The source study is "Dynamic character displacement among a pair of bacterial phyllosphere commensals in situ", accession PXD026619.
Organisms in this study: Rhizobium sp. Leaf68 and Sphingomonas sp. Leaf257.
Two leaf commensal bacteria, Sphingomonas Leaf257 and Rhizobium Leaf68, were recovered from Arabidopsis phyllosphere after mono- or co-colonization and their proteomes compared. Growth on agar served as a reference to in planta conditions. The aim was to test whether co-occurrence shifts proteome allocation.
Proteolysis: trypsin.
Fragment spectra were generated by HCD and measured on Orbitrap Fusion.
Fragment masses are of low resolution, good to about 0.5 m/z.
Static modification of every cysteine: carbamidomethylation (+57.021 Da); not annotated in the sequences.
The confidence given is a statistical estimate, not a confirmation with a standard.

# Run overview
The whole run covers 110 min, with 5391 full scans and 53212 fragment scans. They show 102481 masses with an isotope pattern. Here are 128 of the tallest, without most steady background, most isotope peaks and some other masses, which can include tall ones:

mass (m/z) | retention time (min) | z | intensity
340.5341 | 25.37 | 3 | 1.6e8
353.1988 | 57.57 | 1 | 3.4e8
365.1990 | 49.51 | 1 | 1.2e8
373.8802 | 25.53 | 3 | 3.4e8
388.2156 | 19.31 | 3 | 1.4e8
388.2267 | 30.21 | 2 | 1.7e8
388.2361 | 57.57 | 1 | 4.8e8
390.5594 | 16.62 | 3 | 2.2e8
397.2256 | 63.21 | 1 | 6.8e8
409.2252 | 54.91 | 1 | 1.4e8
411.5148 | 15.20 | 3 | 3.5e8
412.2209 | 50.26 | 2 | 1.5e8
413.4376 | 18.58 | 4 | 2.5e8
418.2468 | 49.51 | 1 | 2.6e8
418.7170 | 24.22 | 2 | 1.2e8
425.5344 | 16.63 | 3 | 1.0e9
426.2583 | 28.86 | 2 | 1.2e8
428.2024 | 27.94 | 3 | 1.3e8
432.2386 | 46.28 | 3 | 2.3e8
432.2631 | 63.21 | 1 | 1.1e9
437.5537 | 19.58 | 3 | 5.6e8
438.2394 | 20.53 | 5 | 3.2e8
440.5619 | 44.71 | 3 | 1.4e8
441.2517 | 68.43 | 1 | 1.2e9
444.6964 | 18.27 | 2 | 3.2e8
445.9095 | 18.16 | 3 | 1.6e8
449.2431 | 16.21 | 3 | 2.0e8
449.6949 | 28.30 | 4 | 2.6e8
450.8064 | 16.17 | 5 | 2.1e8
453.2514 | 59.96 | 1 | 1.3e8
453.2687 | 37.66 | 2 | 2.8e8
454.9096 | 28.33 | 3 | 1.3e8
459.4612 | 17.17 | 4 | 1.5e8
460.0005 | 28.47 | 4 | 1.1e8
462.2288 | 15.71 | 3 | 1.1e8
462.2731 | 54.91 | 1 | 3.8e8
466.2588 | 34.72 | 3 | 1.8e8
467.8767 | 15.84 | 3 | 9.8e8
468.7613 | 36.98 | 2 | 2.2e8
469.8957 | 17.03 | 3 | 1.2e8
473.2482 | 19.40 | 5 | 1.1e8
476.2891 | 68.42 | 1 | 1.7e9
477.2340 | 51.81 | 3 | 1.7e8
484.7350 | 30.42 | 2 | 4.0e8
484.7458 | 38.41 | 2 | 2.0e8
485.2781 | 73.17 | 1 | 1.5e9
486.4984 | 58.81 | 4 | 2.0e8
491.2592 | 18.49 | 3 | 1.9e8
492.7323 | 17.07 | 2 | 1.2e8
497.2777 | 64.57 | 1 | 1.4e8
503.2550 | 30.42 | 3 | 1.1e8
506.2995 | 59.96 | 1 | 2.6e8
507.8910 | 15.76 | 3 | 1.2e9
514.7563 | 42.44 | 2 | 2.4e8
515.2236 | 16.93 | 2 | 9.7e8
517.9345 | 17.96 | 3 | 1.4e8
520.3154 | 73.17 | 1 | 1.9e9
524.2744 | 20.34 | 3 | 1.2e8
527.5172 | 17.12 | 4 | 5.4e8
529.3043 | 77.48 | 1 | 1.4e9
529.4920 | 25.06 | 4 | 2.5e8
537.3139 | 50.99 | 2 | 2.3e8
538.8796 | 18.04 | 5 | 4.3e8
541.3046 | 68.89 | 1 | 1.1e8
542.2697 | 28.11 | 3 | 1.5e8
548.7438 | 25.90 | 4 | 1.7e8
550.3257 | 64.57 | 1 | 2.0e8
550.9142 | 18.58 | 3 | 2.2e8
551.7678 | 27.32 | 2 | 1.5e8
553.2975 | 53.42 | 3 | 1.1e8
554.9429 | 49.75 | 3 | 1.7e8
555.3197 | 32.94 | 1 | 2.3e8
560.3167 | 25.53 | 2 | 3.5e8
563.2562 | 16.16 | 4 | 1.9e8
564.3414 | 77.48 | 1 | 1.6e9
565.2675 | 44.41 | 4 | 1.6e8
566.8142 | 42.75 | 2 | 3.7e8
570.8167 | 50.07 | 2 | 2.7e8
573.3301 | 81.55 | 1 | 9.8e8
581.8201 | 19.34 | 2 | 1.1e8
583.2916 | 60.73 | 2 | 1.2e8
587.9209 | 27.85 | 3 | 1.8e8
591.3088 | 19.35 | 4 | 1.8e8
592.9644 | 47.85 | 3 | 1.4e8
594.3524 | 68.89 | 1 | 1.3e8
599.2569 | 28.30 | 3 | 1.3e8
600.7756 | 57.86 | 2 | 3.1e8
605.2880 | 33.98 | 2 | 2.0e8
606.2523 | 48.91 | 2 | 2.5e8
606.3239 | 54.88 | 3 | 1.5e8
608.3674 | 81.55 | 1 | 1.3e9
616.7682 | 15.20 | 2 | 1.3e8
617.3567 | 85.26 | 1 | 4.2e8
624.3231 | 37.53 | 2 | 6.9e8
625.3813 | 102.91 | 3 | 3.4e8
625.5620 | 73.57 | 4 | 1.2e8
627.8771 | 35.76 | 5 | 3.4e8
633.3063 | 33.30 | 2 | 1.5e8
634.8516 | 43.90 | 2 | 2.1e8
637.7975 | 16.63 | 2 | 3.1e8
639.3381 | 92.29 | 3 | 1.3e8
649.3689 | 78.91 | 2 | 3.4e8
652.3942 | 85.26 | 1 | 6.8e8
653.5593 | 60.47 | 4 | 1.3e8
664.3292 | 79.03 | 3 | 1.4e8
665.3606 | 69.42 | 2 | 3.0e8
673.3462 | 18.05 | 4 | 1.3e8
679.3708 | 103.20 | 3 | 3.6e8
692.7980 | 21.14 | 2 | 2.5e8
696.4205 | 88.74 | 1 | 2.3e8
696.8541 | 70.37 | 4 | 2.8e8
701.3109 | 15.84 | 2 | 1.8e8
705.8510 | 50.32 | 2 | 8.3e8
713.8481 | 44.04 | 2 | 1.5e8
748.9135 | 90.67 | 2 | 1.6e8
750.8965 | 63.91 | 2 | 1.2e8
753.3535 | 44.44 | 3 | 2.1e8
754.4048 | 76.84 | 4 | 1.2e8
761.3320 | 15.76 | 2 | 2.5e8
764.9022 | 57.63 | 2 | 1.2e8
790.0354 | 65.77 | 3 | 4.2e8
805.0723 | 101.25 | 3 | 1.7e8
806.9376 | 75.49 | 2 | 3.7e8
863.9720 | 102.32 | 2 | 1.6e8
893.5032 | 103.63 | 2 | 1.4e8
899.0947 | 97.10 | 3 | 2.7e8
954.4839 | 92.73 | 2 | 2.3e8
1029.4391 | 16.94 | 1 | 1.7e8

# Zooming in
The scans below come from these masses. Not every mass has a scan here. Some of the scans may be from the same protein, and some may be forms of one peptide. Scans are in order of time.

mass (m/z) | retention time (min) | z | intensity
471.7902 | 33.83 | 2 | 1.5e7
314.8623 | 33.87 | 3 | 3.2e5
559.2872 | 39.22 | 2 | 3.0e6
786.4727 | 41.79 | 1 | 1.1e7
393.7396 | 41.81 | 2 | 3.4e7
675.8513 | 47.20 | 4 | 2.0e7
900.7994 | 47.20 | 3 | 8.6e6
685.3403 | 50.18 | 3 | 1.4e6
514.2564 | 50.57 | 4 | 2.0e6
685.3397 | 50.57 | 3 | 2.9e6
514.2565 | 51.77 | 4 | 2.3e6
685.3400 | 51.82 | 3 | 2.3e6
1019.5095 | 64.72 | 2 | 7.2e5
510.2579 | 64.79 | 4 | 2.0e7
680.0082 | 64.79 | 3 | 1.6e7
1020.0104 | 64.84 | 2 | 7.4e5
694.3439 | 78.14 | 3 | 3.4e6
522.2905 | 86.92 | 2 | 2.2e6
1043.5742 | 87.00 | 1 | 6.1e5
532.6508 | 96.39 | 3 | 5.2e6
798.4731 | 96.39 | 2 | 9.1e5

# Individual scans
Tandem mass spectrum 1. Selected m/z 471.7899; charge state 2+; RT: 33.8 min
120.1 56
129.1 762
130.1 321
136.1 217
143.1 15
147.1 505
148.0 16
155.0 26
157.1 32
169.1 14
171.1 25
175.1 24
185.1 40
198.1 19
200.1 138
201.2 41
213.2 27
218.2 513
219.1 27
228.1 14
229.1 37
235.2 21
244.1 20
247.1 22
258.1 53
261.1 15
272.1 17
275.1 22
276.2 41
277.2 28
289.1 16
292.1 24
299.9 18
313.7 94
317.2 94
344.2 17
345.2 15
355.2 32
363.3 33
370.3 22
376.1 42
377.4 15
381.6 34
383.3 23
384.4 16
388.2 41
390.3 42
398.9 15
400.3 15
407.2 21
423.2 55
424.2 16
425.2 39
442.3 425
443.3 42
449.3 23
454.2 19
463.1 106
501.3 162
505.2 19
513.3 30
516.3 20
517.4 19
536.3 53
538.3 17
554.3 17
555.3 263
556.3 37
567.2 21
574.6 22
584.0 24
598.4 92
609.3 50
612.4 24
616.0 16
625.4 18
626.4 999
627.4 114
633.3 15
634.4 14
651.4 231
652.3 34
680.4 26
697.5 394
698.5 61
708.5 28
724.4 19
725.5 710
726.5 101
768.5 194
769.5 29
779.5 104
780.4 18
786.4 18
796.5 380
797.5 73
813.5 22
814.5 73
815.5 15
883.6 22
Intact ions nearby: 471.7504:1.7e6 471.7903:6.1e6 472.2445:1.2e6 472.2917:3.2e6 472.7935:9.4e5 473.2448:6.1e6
Candidate sequences:
* RGIDIAVAK | 0.99
Protein: Chaperonin GroEL (groL, A0ABU5LUD5, Sphingomonas sanguinis)
Annotation: 129.1 is a1; 147.1 is y1; 200.1 is y2-18; 218.2 is y2; 313.7 is b6(2+); 317.2 is y3; 370.3 is y4-18; 388.2 is y4; 425.2 is b4-17; 442.3 is b4; 443.3 is b4 13C; 463.1 is parent-18(2+); 501.3 is y5; 555.3 is b5; 556.3 is b5 13C; 598.4 is y6-18 or a6; 609.3 is b6-17; 626.4 is b6; 627.4 is b6 13C; 708.5 is b7-17; 725.5 is b7; 726.5 is b7 13C; 768.5 is a8 or y8-18; 779.5 is b8-17; 780.4 is b8-17 13C; 796.5 is b8; 797.5 is b8 13C

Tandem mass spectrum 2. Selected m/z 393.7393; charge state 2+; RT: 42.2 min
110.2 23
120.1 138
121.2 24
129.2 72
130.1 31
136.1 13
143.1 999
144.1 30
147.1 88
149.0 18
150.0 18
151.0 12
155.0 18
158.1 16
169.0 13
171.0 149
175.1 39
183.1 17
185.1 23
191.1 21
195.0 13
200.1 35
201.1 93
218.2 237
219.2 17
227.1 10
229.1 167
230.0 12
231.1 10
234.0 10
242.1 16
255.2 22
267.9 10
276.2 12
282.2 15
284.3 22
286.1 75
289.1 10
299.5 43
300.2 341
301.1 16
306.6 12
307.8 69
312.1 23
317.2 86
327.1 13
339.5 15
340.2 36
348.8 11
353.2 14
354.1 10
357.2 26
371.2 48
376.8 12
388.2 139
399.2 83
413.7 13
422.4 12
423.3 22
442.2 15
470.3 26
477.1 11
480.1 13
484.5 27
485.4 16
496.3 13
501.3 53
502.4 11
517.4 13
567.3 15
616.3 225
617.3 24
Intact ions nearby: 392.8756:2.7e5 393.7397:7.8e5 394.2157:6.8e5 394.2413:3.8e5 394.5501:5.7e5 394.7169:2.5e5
Compared with scan 1, the neutral mass is about 156.10 Da lighter. The peaks in common include scan 1's y1, y2, y3, y4 and y5. Shifted by that mass: that scan's b4 to 286.1 (b3 here), b5 to 399.2 (b4 here), b6 to 470.3 (b5 here).
Candidate sequences:
* GIDIAVAK | 0.98
Protein: Chaperonin GroEL (groL, A0ABU5LUD5, Sphingomonas sanguinis)
Annotation: 143.1 is a2; 147.1 is y1; 171.0 is b2; 200.1 is y2-18; 201.1 is y2-17; 218.2 is y2; 286.1 is b3; 300.2 is y3-17; 317.2 is y3; 388.2 is y4; 399.2 is b4; 470.3 is b5; 501.3 is y5; 502.4 is y5 13C; 616.3 is y6; 617.3 is y6 13C

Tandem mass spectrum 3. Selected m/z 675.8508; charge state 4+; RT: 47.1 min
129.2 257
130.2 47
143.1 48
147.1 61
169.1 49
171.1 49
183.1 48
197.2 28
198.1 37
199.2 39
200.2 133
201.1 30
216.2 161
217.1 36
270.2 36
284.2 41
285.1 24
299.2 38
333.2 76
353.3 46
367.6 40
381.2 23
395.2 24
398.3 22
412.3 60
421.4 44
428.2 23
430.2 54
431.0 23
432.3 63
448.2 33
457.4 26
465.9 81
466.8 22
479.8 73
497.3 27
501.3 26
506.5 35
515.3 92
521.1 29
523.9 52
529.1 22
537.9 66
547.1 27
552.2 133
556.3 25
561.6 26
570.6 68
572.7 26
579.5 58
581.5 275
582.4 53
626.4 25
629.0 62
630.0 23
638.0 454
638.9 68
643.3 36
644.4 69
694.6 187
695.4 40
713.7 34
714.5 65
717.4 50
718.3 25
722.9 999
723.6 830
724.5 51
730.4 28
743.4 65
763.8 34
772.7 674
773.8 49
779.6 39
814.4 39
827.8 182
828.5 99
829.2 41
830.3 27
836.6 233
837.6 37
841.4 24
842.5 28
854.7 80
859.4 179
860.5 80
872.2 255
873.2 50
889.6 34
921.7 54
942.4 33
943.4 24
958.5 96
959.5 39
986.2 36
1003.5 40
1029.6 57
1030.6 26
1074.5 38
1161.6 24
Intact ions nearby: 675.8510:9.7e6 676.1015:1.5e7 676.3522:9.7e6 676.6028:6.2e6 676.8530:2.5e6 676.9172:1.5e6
Candidate sequences:
* SKPVSGSSEVAQVGIISANGDREVGEK | 0.99
Protein: Chaperonin GroEL (groL, A0ABU5LUD5, Sphingomonas sanguinis)
Annotation: 129.2 is y1-18; 147.1 is y1; 216.2 is b2; 333.2 is y3; 412.3 is b4; 432.3 is y4; 515.3 is b11(2+) or y15(3+); 552.2 is y16-18(3+); 556.3 is b6; 581.5 is y11(2+); 638.0 is y12(2+); 643.3 is b7; 694.6 is y13(2+); 717.4 is y6; 718.3 is y6 13C; 722.9 is y14(2+); 730.4 is b8; 772.7 is y15(2+); 827.8 is y16-18(2+) or y16-17(2+); 836.6 is y16(2+); 859.4 is b9; 860.5 is b9 13C; 872.2 is y17(2+); 889.6 is y8; 958.5 is b10; 959.5 is b10 13C; 1003.5 is y9; 1074.5 is y10; 1161.6 is y11

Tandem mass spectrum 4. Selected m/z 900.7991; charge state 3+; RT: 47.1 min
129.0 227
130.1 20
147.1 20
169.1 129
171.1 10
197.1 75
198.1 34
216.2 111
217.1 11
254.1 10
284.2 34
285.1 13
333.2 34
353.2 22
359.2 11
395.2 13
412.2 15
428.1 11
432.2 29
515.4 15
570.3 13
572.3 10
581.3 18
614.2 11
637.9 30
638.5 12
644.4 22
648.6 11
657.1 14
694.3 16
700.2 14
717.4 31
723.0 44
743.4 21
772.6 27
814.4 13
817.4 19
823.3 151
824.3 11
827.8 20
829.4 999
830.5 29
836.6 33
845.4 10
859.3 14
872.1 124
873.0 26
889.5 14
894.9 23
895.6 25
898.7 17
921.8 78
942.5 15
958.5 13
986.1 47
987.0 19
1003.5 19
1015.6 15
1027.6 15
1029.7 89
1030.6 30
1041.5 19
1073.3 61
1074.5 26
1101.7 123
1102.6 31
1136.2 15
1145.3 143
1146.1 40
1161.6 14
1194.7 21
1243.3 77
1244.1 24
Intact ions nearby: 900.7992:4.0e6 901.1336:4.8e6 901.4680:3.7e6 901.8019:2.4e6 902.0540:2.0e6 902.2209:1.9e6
The same neutral mass as scan 3, in a different charge state and at about the same time. Shared peaks include that scan's y1, y3, y4, y6, y12(2+), y14(2+), y15(2+) and y16(2+).
Candidate sequences:
* SKPVSGSSEVAQVGIISANGDREVGEK | 0.99
Protein: Chaperonin GroEL (groL, A0ABU5LUD5, Sphingomonas sanguinis)
Annotation: 129.0 is y1-18; 147.1 is y1; 216.2 is b2; 333.2 is y3; 432.2 is y4; 637.9 is y12(2+); 717.4 is y6; 723.0 is y14(2+); 772.6 is y15(2+); 823.3 is y25-18(3+); 829.4 is y25(3+); 836.6 is y16(2+); 872.1 is y17(2+) or y26(3+); 894.9 is parent-18(3+); 921.8 is y18(2+); 986.1 is y19(2+); 1029.7 is y20(2+) or b11; 1073.3 is y21(2+); 1101.7 is y22(2+); 1145.3 is y23(2+); 1194.7 is y24(2+); 1243.3 is y25(2+)

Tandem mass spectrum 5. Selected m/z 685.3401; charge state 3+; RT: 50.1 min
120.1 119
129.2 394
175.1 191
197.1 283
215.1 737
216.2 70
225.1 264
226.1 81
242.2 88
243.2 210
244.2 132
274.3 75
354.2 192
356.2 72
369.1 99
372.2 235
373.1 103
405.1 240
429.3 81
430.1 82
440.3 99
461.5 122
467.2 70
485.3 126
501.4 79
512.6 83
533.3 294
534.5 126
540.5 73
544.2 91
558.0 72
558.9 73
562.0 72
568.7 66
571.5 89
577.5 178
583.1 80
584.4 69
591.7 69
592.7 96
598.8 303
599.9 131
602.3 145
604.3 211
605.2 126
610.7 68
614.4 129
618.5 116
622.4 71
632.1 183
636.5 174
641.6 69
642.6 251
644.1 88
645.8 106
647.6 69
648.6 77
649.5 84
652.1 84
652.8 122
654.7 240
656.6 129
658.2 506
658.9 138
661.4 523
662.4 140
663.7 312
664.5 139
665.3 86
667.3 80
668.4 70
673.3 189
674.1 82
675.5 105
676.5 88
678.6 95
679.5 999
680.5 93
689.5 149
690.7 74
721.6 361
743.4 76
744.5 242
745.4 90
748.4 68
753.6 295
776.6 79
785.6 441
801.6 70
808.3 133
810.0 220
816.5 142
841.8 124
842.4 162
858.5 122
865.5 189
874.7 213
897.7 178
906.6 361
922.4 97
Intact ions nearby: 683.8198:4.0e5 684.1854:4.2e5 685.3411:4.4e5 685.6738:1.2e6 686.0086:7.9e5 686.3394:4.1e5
Candidate sequences:
* EIELKDKFENM(+15.99)GAQMVR | 0.99
Protein: Chaperonin GroEL (groL, A0ABU5LUD5, Sphingomonas sanguinis)
Annotation: 120.1 is F immonium; 175.1 is y1; 215.1 is a2; 225.1 is b2-18; 243.2 is b2; 274.3 is y2; 354.2 is b3-18; 372.2 is b3; 485.3 is b4; 533.3 is y4; 534.5 is y4 13C; 558.0 is b9-18(2+); 604.3 is y5; 661.4 is y6; 662.4 is y6 13C; 663.7 is y11(2+); 679.5 is parent-18(3+); 721.6 is y12(2+); 785.6 is y13(2+); 842.4 is y14(2+); 906.6 is y15(2+); 922.4 is y8

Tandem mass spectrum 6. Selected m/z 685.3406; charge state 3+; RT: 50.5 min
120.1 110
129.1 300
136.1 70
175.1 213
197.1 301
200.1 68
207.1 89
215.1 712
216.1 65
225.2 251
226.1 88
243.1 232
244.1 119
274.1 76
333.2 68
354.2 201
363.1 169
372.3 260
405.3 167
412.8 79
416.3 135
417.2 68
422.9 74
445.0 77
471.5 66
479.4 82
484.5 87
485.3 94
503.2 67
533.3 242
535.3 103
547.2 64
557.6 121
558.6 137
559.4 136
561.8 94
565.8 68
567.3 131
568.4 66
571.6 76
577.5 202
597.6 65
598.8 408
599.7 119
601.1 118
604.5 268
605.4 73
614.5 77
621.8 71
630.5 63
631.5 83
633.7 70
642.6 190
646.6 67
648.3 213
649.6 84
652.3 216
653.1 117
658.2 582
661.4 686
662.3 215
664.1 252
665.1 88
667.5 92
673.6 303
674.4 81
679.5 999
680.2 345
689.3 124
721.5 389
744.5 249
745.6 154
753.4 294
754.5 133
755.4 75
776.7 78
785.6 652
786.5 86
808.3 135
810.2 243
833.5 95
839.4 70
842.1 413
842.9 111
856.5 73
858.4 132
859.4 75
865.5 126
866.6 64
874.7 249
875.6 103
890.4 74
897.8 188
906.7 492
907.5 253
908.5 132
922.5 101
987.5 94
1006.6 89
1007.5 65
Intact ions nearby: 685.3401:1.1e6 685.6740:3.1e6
The same precursor as scan 5 and at about the same time. Shared peaks include that scan's y4, y6, y8, y11(2+), y12(2+), y13(2+), y14(2+) and y15(2+).
Candidate sequences:
* EIELKDKFENM(+15.99)GAQMVR | 0.99
Protein: Chaperonin GroEL (groL, A0ABU5LUD5, Sphingomonas sanguinis)
Annotation: 120.1 is F immonium; 175.1 is y1; 215.1 is a2; 225.2 is b2-18; 243.1 is b2; 274.1 is y2; 354.2 is b3-18; 372.3 is b3; 405.3 is y3; 485.3 is b4; 533.3 is y4; 661.4 is y6; 662.3 is y6 13C; 664.1 is y11(2+); 679.5 is parent-18(3+); 721.5 is y12(2+); 785.6 is y13(2+); 808.3 is y7; 839.4 is b7-17; 842.1 is y14(2+); 856.5 is b7; 906.7 is y15(2+); 922.5 is y8

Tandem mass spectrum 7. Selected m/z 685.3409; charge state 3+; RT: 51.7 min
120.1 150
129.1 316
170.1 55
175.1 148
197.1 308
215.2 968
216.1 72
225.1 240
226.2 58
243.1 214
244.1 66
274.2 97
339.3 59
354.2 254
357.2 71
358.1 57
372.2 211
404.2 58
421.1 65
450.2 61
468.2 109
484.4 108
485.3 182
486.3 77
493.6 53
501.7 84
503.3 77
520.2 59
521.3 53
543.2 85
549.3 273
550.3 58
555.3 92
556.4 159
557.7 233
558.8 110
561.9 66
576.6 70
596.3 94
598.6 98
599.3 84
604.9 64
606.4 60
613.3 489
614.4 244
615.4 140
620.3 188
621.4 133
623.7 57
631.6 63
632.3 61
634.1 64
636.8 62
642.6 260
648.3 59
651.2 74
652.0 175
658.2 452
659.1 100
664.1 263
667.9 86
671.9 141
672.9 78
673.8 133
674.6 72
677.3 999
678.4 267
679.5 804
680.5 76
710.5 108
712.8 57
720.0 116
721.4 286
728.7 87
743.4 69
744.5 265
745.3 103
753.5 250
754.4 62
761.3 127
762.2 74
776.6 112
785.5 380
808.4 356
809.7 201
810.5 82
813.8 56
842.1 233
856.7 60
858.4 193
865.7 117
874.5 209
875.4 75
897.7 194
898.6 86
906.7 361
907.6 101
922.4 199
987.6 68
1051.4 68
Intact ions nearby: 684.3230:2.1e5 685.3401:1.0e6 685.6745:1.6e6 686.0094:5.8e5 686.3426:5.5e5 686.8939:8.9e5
The same precursor as scan 6. A modification may sit on another residue here, which would move the fragments between the two sites. Shared peaks include scan 6's y2, y7, y8, y11(2+), y12(2+), y13(2+), y14(2+) and y15(2+).
Candidate sequences:
* EIELKDKFENMGAQM(+15.99)VR | 0.99
Protein: Chaperonin GroEL (groL, A0ABU5LUD5, Sphingomonas sanguinis)
Annotation: 120.1 is F immonium; 175.1 is y1; 215.2 is a2; 225.1 is b2-18; 243.1 is b2; 274.2 is y2; 339.3 is y6(2+); 354.2 is b3-18; 372.2 is b3; 421.1 is y3; 485.3 is b4; 486.3 is b4 13C; 549.3 is y4; 550.3 is y4 13C; 596.3 is b5-17; 613.3 is b5; 614.4 is b5 13C; 620.3 is y5; 664.1 is y11(2+); 677.3 is y6; 678.4 is y6 13C; 679.5 is parent-18(3+); 721.4 is y12(2+); 744.5 is b13-18(2+); 753.5 is b13(2+); 785.5 is y13(2+); 808.4 is y7; 842.1 is y14(2+); 906.7 is y15(2+); 922.4 is y8; 1051.4 is y9

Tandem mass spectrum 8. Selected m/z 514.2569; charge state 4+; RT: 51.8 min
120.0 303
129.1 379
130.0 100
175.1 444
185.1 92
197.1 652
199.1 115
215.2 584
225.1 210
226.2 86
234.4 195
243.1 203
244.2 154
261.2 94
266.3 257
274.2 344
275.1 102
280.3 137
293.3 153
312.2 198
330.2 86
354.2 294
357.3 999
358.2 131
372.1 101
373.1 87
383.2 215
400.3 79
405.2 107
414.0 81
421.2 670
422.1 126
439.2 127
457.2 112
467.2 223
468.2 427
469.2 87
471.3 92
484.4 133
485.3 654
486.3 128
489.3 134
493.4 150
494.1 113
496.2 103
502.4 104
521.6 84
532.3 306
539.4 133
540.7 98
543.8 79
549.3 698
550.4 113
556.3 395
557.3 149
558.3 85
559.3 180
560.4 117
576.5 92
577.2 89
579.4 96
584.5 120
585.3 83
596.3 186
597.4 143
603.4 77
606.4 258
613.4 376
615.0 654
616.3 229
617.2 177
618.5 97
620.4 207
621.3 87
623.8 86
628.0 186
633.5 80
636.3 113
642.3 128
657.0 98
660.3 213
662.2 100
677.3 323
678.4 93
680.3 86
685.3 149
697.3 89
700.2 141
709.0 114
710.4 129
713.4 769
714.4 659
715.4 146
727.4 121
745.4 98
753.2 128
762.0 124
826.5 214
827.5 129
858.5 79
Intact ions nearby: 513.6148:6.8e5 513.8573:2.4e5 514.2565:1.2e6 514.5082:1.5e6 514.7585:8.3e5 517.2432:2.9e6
Same neutral mass as scan 5, in a different charge state, but 2 min later. A modification may sit on another residue here, which would move the fragments between the two sites. Shared peaks include that scan's b2, b3, b4, y1 and y2.
Candidate sequences:
* EIELKDKFENMGAQM(+15.99)VR | 0.99
Protein: Chaperonin GroEL (groL, A0ABU5LUD5, Sphingomonas sanguinis)
Annotation: 120.0 is F immonium; 175.1 is y1; 215.2 is a2; 225.1 is b2-18; 243.1 is b2; 274.2 is y2; 354.2 is b3-18; 372.1 is b3; 421.2 is y3; 422.1 is y3 13C; 467.2 is b4-18; 485.3 is b4; 486.3 is b4 13C; 502.4 is b8(2+); 532.3 is y4-17; 549.3 is y4; 550.4 is y4 13C; 596.3 is b5-17; 603.4 is y5-17; 613.4 is b5; 615.0 is b10-18(2+); 620.4 is y5; 621.3 is y5 13C; 660.3 is y6-17; 677.3 is y6; 678.4 is y6 13C; 710.4 is b6-18

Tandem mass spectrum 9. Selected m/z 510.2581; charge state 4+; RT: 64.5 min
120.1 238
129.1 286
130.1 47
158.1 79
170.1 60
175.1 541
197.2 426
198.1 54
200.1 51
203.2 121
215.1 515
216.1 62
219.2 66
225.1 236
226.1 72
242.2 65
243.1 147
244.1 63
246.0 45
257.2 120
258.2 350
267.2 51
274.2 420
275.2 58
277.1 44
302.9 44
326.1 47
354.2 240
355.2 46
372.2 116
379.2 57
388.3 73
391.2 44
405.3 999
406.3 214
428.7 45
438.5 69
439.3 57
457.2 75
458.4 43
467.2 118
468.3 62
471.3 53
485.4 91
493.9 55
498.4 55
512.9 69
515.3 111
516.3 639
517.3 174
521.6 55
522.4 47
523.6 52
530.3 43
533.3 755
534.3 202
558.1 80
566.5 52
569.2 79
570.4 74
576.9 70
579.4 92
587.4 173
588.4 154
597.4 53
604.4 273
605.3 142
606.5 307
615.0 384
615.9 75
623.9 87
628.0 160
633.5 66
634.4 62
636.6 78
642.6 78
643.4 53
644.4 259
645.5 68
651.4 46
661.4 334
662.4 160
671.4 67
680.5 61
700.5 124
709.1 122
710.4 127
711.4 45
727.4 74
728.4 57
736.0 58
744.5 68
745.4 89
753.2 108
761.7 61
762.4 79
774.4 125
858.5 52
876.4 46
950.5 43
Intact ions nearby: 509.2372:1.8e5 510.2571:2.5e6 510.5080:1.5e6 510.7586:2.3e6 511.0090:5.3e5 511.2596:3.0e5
Against scan 5, the neutral mass is about 16.00 Da lighter. Recurring here: scan 5's b2, b3, b4, y1, y2, y4, y5 and y6.
Candidate sequences:
* EIELKDKFENMGAQMVR | 0.99
Protein: Chaperonin GroEL (groL, A0ABU5LUD5, Sphingomonas sanguinis)
Annotation: 120.1 is F immonium; 158.1 is y1-17; 175.1 is y1; 203.2 is y3(2+); 215.1 is a2; 225.1 is b2-18; 243.1 is b2; 257.2 is y2-17; 274.2 is y2; 354.2 is b3-18; 355.2 is b3-18 13C; 372.2 is b3; 405.3 is y3; 406.3 is y3 13C; 467.2 is b4-18; 485.4 is b4; 515.3 is y4-18; 516.3 is y4-17; 517.3 is y4-17 13C; 533.3 is y4; 534.3 is y4 13C; 587.4 is y5-17; 604.4 is y5; 605.3 is y5 13C; 615.0 is b10-18(2+); 623.9 is b10(2+); 644.4 is y6-17; 645.5 is y6-17 13C; 661.4 is y6; 662.4 is y6 13C; 709.1 is b12-18(2+); 710.4 is b6-18; 774.4 is y7-18

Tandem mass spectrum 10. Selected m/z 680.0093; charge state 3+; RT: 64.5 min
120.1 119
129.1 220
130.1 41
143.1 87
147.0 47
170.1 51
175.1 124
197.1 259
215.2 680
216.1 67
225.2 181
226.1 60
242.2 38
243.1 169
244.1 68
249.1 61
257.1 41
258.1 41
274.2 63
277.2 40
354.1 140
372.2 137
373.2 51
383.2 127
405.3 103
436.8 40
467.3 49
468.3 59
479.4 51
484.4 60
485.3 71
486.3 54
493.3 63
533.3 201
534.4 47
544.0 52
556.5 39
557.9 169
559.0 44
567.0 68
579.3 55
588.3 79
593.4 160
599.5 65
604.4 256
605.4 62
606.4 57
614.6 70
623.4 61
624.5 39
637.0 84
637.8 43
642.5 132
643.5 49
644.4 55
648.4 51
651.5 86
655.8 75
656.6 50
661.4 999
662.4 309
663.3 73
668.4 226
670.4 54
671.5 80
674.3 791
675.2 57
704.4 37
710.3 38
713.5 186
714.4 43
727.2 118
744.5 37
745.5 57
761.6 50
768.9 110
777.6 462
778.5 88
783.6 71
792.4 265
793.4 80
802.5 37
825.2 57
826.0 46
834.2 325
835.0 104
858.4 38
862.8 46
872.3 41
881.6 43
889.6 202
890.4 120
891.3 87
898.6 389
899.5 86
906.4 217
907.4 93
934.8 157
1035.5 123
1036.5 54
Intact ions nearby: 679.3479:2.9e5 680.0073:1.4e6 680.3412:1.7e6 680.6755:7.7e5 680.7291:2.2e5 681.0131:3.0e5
The same neutral mass as scan 9, at another charge and at about the same time. The peaks in common include scan 9's b3, b4, y1, y2, y3, y4, y5 and y6.
Candidate sequences:
* EIELKDKFENMGAQMVR | 0.99
Protein: Chaperonin GroEL (groL, A0ABU5LUD5, Sphingomonas sanguinis)
Annotation: 120.1 is F immonium; 175.1 is y1; 215.2 is a2; 225.2 is b2-18; 243.1 is b2; 274.2 is y2; 354.1 is b3-18; 372.2 is b3; 405.3 is y3; 467.3 is b4-18; 485.3 is b4; 533.3 is y4; 534.4 is y4 13C; 557.9 is b9-18(2+); 567.0 is b9(2+); 604.4 is y5; 605.4 is y5 13C; 661.4 is y6; 662.4 is y6 13C; 674.3 is parent-18(3+); 713.5 is y12(2+); 777.6 is y13(2+); 792.4 is y7; 793.4 is y7 13C; 834.2 is y14(2+); 889.6 is y15-18(2+); 898.6 is y15(2+); 906.4 is y8; 907.4 is y8 13C; 1035.5 is y9; 1036.5 is y9 13C

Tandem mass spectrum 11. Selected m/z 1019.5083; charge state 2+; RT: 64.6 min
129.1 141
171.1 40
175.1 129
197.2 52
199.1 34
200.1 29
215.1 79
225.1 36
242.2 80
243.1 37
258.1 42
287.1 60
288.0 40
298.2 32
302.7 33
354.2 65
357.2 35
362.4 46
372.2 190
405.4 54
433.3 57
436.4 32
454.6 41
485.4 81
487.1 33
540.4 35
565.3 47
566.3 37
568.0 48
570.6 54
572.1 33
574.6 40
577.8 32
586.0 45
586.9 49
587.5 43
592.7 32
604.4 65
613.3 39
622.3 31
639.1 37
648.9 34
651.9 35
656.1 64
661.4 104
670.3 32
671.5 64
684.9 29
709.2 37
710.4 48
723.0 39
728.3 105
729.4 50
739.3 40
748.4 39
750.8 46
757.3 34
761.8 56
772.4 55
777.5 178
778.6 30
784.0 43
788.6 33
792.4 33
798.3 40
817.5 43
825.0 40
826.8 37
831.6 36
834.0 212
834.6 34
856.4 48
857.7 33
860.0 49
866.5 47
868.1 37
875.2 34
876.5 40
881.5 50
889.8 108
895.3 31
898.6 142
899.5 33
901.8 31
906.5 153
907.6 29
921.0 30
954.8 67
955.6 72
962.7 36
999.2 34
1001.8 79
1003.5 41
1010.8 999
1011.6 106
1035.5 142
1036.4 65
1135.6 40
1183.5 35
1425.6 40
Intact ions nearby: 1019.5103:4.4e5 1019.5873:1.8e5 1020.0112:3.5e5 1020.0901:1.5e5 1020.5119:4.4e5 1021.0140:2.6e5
Same neutral mass as scan 9, in a different charge state and at about the same time. Shared peaks include scan 9's b3, b4, y1, y3, y5 and y6.
Candidate sequences:
* EIELKDKFENMGAQMVR | 0.99
Protein: Chaperonin GroEL (groL, A0ABU5LUD5, Sphingomonas sanguinis)
Annotation: 175.1 is y1; 215.1 is a2; 354.2 is b3-18; 372.2 is b3; 405.4 is y3; 485.4 is b4; 604.4 is y5; 661.4 is y6; 710.4 is b6-18; 728.3 is b6; 729.4 is b6 13C; 777.5 is y13(2+); 792.4 is y7; 834.0 is y14(2+); 889.8 is y15-18(2+); 898.6 is y15(2+); 906.5 is y8; 907.6 is y8 13C; 1003.5 is b8; 1010.8 is parent-18(2+); 1035.5 is y9; 1036.4 is y9 13C; 1425.6 is y12

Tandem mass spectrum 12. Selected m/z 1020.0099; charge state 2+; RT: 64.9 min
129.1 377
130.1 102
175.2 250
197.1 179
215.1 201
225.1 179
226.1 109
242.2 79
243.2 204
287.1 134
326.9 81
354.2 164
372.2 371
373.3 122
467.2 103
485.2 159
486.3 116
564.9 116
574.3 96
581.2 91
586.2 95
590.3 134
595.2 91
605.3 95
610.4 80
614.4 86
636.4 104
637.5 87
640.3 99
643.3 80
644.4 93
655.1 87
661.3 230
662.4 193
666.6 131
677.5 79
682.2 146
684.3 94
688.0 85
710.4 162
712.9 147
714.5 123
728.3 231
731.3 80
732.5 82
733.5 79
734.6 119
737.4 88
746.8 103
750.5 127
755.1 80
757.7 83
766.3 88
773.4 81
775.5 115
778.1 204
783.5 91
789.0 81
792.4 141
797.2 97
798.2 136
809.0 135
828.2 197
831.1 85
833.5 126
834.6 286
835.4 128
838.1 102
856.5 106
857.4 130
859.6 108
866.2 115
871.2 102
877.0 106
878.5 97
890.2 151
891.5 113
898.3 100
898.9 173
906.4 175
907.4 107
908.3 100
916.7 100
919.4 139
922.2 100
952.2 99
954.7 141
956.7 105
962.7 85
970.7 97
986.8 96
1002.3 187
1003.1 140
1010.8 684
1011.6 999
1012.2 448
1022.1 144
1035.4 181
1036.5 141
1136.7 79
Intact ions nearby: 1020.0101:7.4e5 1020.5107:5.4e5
Candidate sequences:
* EIELKDKFENMGAQMVR as its M+1 isotope | 0.98
Protein: Chaperonin GroEL (groL, A0ABU5LUD5, Sphingomonas sanguinis)
Annotation: 175.2 is y1; 215.1 is a2; 225.1 is b2-18; 243.2 is b2; 354.2 is b3-18; 372.2 is b3; 373.3 is b3 13C; 467.2 is b4-18; 485.2 is b4; 595.2 is b5-18; 643.3 is y6-18; 661.3 is y6; 710.4 is b6-18; 728.3 is b6; 792.4 is y7; 856.5 is b7; 906.4 is y8; 907.4 is y8 13C; 1010.8 is parent-18(2+); 1035.4 is y9; 1036.5 is y9 13C

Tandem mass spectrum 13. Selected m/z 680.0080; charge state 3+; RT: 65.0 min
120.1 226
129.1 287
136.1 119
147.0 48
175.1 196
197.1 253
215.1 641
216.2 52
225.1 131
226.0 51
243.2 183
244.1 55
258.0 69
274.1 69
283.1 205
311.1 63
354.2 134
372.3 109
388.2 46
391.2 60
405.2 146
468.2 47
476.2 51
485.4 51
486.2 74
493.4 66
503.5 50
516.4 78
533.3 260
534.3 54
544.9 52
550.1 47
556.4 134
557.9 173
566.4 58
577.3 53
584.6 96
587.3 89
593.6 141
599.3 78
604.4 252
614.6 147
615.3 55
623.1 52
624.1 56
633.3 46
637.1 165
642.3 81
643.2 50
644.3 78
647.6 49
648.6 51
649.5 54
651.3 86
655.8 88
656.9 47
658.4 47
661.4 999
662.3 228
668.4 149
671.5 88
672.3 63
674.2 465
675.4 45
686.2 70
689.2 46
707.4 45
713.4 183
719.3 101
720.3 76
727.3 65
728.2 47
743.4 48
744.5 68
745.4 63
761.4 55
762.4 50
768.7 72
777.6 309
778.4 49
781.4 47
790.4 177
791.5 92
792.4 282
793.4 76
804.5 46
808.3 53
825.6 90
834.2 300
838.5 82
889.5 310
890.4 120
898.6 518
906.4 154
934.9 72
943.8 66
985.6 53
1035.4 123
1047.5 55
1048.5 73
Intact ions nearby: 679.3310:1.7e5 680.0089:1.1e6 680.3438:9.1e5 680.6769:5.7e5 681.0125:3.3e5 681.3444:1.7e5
The same neutral mass as scan 11, at another charge and at about the same time. The peaks in common include scan 11's y5, y6, y7, y8, y9, y13(2+), y14(2+) and y15(2+).
Candidate sequences:
* EIELKDKFENMGAQMVR | 0.99
Protein: Chaperonin GroEL (groL, A0ABU5LUD5, Sphingomonas sanguinis)
Annotation: 120.1 is F immonium; 175.1 is y1; 215.1 is a2; 225.1 is b2-18; 243.2 is b2; 354.2 is b3-18; 372.3 is b3; 388.2 is y3-17; 405.2 is y3; 533.3 is y4; 534.3 is y4 13C; 556.4 is y14(3+); 557.9 is b9-18(2+); 587.3 is y5-17; 604.4 is y5; 637.1 is y16(3+); 655.8 is y11(2+); 661.4 is y6; 662.3 is y6 13C; 674.2 is parent-18(3+); 713.4 is y12(2+); 777.6 is y13(2+); 792.4 is y7; 793.4 is y7 13C; 834.2 is y14(2+); 838.5 is b7-18; 889.5 is y15-18(2+) or y8-17; 898.6 is y15(2+); 906.4 is y8; 1035.4 is y9

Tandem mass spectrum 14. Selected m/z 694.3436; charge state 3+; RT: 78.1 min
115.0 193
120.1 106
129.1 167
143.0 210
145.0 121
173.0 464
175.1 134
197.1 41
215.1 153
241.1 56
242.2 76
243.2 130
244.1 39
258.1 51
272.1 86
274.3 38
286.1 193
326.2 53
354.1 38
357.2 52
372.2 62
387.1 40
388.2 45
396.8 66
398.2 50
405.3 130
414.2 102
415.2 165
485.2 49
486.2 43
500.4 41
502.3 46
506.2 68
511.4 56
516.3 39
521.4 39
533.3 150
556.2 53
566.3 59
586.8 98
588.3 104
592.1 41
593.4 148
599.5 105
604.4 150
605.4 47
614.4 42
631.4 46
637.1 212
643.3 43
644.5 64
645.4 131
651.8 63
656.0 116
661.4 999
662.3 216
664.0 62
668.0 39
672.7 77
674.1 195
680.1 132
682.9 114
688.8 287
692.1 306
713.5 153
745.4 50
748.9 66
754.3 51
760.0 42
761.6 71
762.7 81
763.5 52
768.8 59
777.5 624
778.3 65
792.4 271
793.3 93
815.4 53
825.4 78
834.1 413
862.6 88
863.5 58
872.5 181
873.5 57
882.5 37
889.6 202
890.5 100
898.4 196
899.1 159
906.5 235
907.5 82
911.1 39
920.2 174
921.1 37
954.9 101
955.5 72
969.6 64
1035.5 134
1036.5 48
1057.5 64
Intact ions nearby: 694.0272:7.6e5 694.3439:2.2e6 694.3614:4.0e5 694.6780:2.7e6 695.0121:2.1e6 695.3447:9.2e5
Against scan 10, the neutral mass is about 43.00 Da heavier. Shared peaks include scan 10's y6, y7, y8, y9, y12(2+), y13(2+), y14(2+) and y15(2+). Moved by the same mass, divided by the ion's charge: scan 10's b2 to 286.1, b3 to 415.2, b9(2+) to 588.3.
Candidate sequences:
* (+43.01)-EIELKDKFENMGAQMVR | 0.90
Protein: Chaperonin GroEL (groL, A0ABU5LUD5, Sphingomonas sanguinis)
Annotation: 120.1 is F immonium; 145.0 is a1; 173.0 is b1; 175.1 is y1; 258.1 is a2; 274.3 is y2; 286.1 is b2; 388.2 is y3-17; 405.3 is y3; 415.2 is b3; 533.3 is y4; 588.3 is b9(2+); 599.5 is y15(3+); 604.4 is y5; 605.4 is y5 13C; 643.3 is y6-18; 645.4 is b10(2+); 656.0 is y11(2+); 661.4 is y6; 662.3 is y6 13C; 713.5 is y12(2+); 777.5 is y13(2+); 792.4 is y7; 793.3 is y7 13C; 834.1 is y14(2+); 882.5 is b7-17; 889.6 is y15-18(2+); 898.4 is y15(2+); 906.5 is y8; 907.5 is y8 13C; 954.9 is y16(2+); 1035.5 is y9; 1036.5 is y9 13C

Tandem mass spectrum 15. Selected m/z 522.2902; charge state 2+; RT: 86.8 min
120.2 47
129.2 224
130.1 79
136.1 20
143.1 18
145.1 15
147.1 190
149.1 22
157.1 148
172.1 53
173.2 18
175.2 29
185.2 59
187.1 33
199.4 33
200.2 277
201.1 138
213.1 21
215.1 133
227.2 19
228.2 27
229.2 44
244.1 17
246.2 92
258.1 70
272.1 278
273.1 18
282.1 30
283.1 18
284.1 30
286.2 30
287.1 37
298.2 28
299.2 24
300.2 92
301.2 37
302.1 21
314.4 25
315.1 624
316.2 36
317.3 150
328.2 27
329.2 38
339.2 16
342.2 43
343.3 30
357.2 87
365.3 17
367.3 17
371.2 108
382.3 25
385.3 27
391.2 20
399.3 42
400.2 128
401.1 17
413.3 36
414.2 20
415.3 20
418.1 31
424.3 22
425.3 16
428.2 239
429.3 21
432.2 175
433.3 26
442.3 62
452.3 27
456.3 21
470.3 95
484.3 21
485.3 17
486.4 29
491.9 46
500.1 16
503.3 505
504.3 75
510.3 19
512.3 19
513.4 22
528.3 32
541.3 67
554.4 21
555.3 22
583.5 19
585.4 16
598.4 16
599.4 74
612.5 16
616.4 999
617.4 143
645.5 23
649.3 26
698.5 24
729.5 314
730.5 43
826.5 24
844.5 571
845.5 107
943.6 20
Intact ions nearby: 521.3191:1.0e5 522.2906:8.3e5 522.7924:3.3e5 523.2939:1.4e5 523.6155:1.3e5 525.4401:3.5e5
Candidate sequences:
* (+43.01)-GVDILADAVK | 0.90
Protein: Chaperonin GroEL (groL, A0ABU5LUD5, Sphingomonas sanguinis)
Annotation: 129.2 is y1-18; 147.1 is y1; 172.1 is a2; 200.2 is b2; 228.2 is y2-18; 229.2 is y2-17; 246.2 is y2; 287.1 is a3; 300.2 is y3-17; 315.1 is b3; 317.3 is y3; 400.2 is a4; 415.3 is y4-17; 428.2 is b4; 429.3 is b4 13C; 432.2 is y4; 433.3 is y4 13C; 486.4 is y5-17; 503.3 is y5; 504.3 is y5 13C; 541.3 is b5; 599.4 is y6-17; 616.4 is y6; 617.4 is y6 13C; 729.5 is y7; 730.5 is y7 13C; 826.5 is y8-18; 844.5 is y8; 845.5 is y8 13C

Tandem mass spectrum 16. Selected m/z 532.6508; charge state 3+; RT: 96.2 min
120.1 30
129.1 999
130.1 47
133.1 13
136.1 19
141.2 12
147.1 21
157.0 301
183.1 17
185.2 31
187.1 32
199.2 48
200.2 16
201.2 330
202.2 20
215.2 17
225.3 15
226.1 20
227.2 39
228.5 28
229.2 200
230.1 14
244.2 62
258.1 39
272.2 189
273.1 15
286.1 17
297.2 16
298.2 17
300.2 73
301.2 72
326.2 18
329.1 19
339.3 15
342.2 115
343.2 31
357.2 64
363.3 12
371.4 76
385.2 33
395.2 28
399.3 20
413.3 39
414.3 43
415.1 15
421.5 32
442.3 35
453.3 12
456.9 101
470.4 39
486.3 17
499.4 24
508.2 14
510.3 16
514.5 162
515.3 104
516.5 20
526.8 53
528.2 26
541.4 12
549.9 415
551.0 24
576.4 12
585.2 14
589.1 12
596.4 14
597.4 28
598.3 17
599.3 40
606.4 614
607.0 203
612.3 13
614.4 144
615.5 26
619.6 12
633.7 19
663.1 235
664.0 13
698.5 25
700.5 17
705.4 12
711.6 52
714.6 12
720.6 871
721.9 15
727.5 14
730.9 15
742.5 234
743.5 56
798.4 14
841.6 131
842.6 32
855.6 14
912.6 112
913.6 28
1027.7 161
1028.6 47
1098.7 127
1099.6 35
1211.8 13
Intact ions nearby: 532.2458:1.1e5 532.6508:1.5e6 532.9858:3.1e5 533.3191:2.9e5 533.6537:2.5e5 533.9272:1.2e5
Candidate sequences:
* GVDILADAVKVTLGPK | 0.99
Protein: Chaperonin GroEL (groL, A0ABU5LUD5, Sphingomonas sanguinis)
Annotation: 129.1 is a2 or y1-18; 147.1 is y1; 157.0 is b2; 226.1 is y2-18; 227.2 is y2-17; 272.2 is b3; 357.2 is a4; 385.2 is b4; 414.3 is y4; 415.1 is y4 13C; 421.5 is y8(2+); 456.9 is y9(2+); 470.4 is a5; 514.5 is y10(2+); 515.3 is y5; 516.5 is y5 13C; 549.9 is y11(2+); 606.4 is y12(2+); 614.4 is y6; 615.5 is y6 13C; 663.1 is y13(2+); 711.6 is y14-18(2+); 720.6 is y14(2+); 742.5 is y7; 743.5 is y7 13C; 841.6 is y8; 842.6 is y8 13C; 912.6 is y9; 913.6 is y9 13C; 1027.7 is y10; 1028.6 is y10 13C; 1098.7 is y11; 1099.6 is y11 13C

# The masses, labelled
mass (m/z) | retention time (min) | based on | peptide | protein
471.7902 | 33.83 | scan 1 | RGIDIAVAK | groL
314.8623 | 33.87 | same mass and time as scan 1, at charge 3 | RGIDIAVAK | groL
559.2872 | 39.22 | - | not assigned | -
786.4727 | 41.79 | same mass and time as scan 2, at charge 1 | GIDIAVAK | groL
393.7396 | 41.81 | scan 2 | GIDIAVAK | groL
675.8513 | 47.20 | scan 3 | SKPVSGSSEVAQVGIISANGDREVGEK | groL
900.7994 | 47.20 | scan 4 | SKPVSGSSEVAQVGIISANGDREVGEK | groL
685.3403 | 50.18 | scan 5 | EIELKDKFENM(+15.99)GAQMVR | groL
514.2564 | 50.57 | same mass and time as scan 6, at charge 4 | EIELKDKFENM(+15.99)GAQMVR | groL
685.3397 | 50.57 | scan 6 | EIELKDKFENM(+15.99)GAQMVR | groL
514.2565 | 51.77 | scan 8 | EIELKDKFENMGAQM(+15.99)VR | groL
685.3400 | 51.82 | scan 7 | EIELKDKFENMGAQM(+15.99)VR | groL
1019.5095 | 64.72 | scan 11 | EIELKDKFENMGAQMVR | groL
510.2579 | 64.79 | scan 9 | EIELKDKFENMGAQMVR | groL
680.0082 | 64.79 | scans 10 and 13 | EIELKDKFENMGAQMVR | groL
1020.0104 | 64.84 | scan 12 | EIELKDKFENMGAQMVR as its M+1 isotope | groL
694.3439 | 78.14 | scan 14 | (+43.01)-EIELKDKFENMGAQMVR | groL
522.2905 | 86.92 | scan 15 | (+43.01)-GVDILADAVK | groL
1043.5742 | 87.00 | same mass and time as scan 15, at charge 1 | (+43.01)-GVDILADAVK | groL
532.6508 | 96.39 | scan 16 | GVDILADAVKVTLGPK | groL
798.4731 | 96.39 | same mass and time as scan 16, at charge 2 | GVDILADAVKVTLGPK | groL

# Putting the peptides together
- Scans 1, 2, 3, 4, 5, 6, 7, 8, 9, 10, 11, 12, 13, 14, 15 and 16: 6 peptides of Chaperonin GroEL (groL, A0ABU5LUD5, Sphingomonas sanguinis). These scans cover residues 19-34, 59-75, 118-126 and 135-161 of its 546 residues.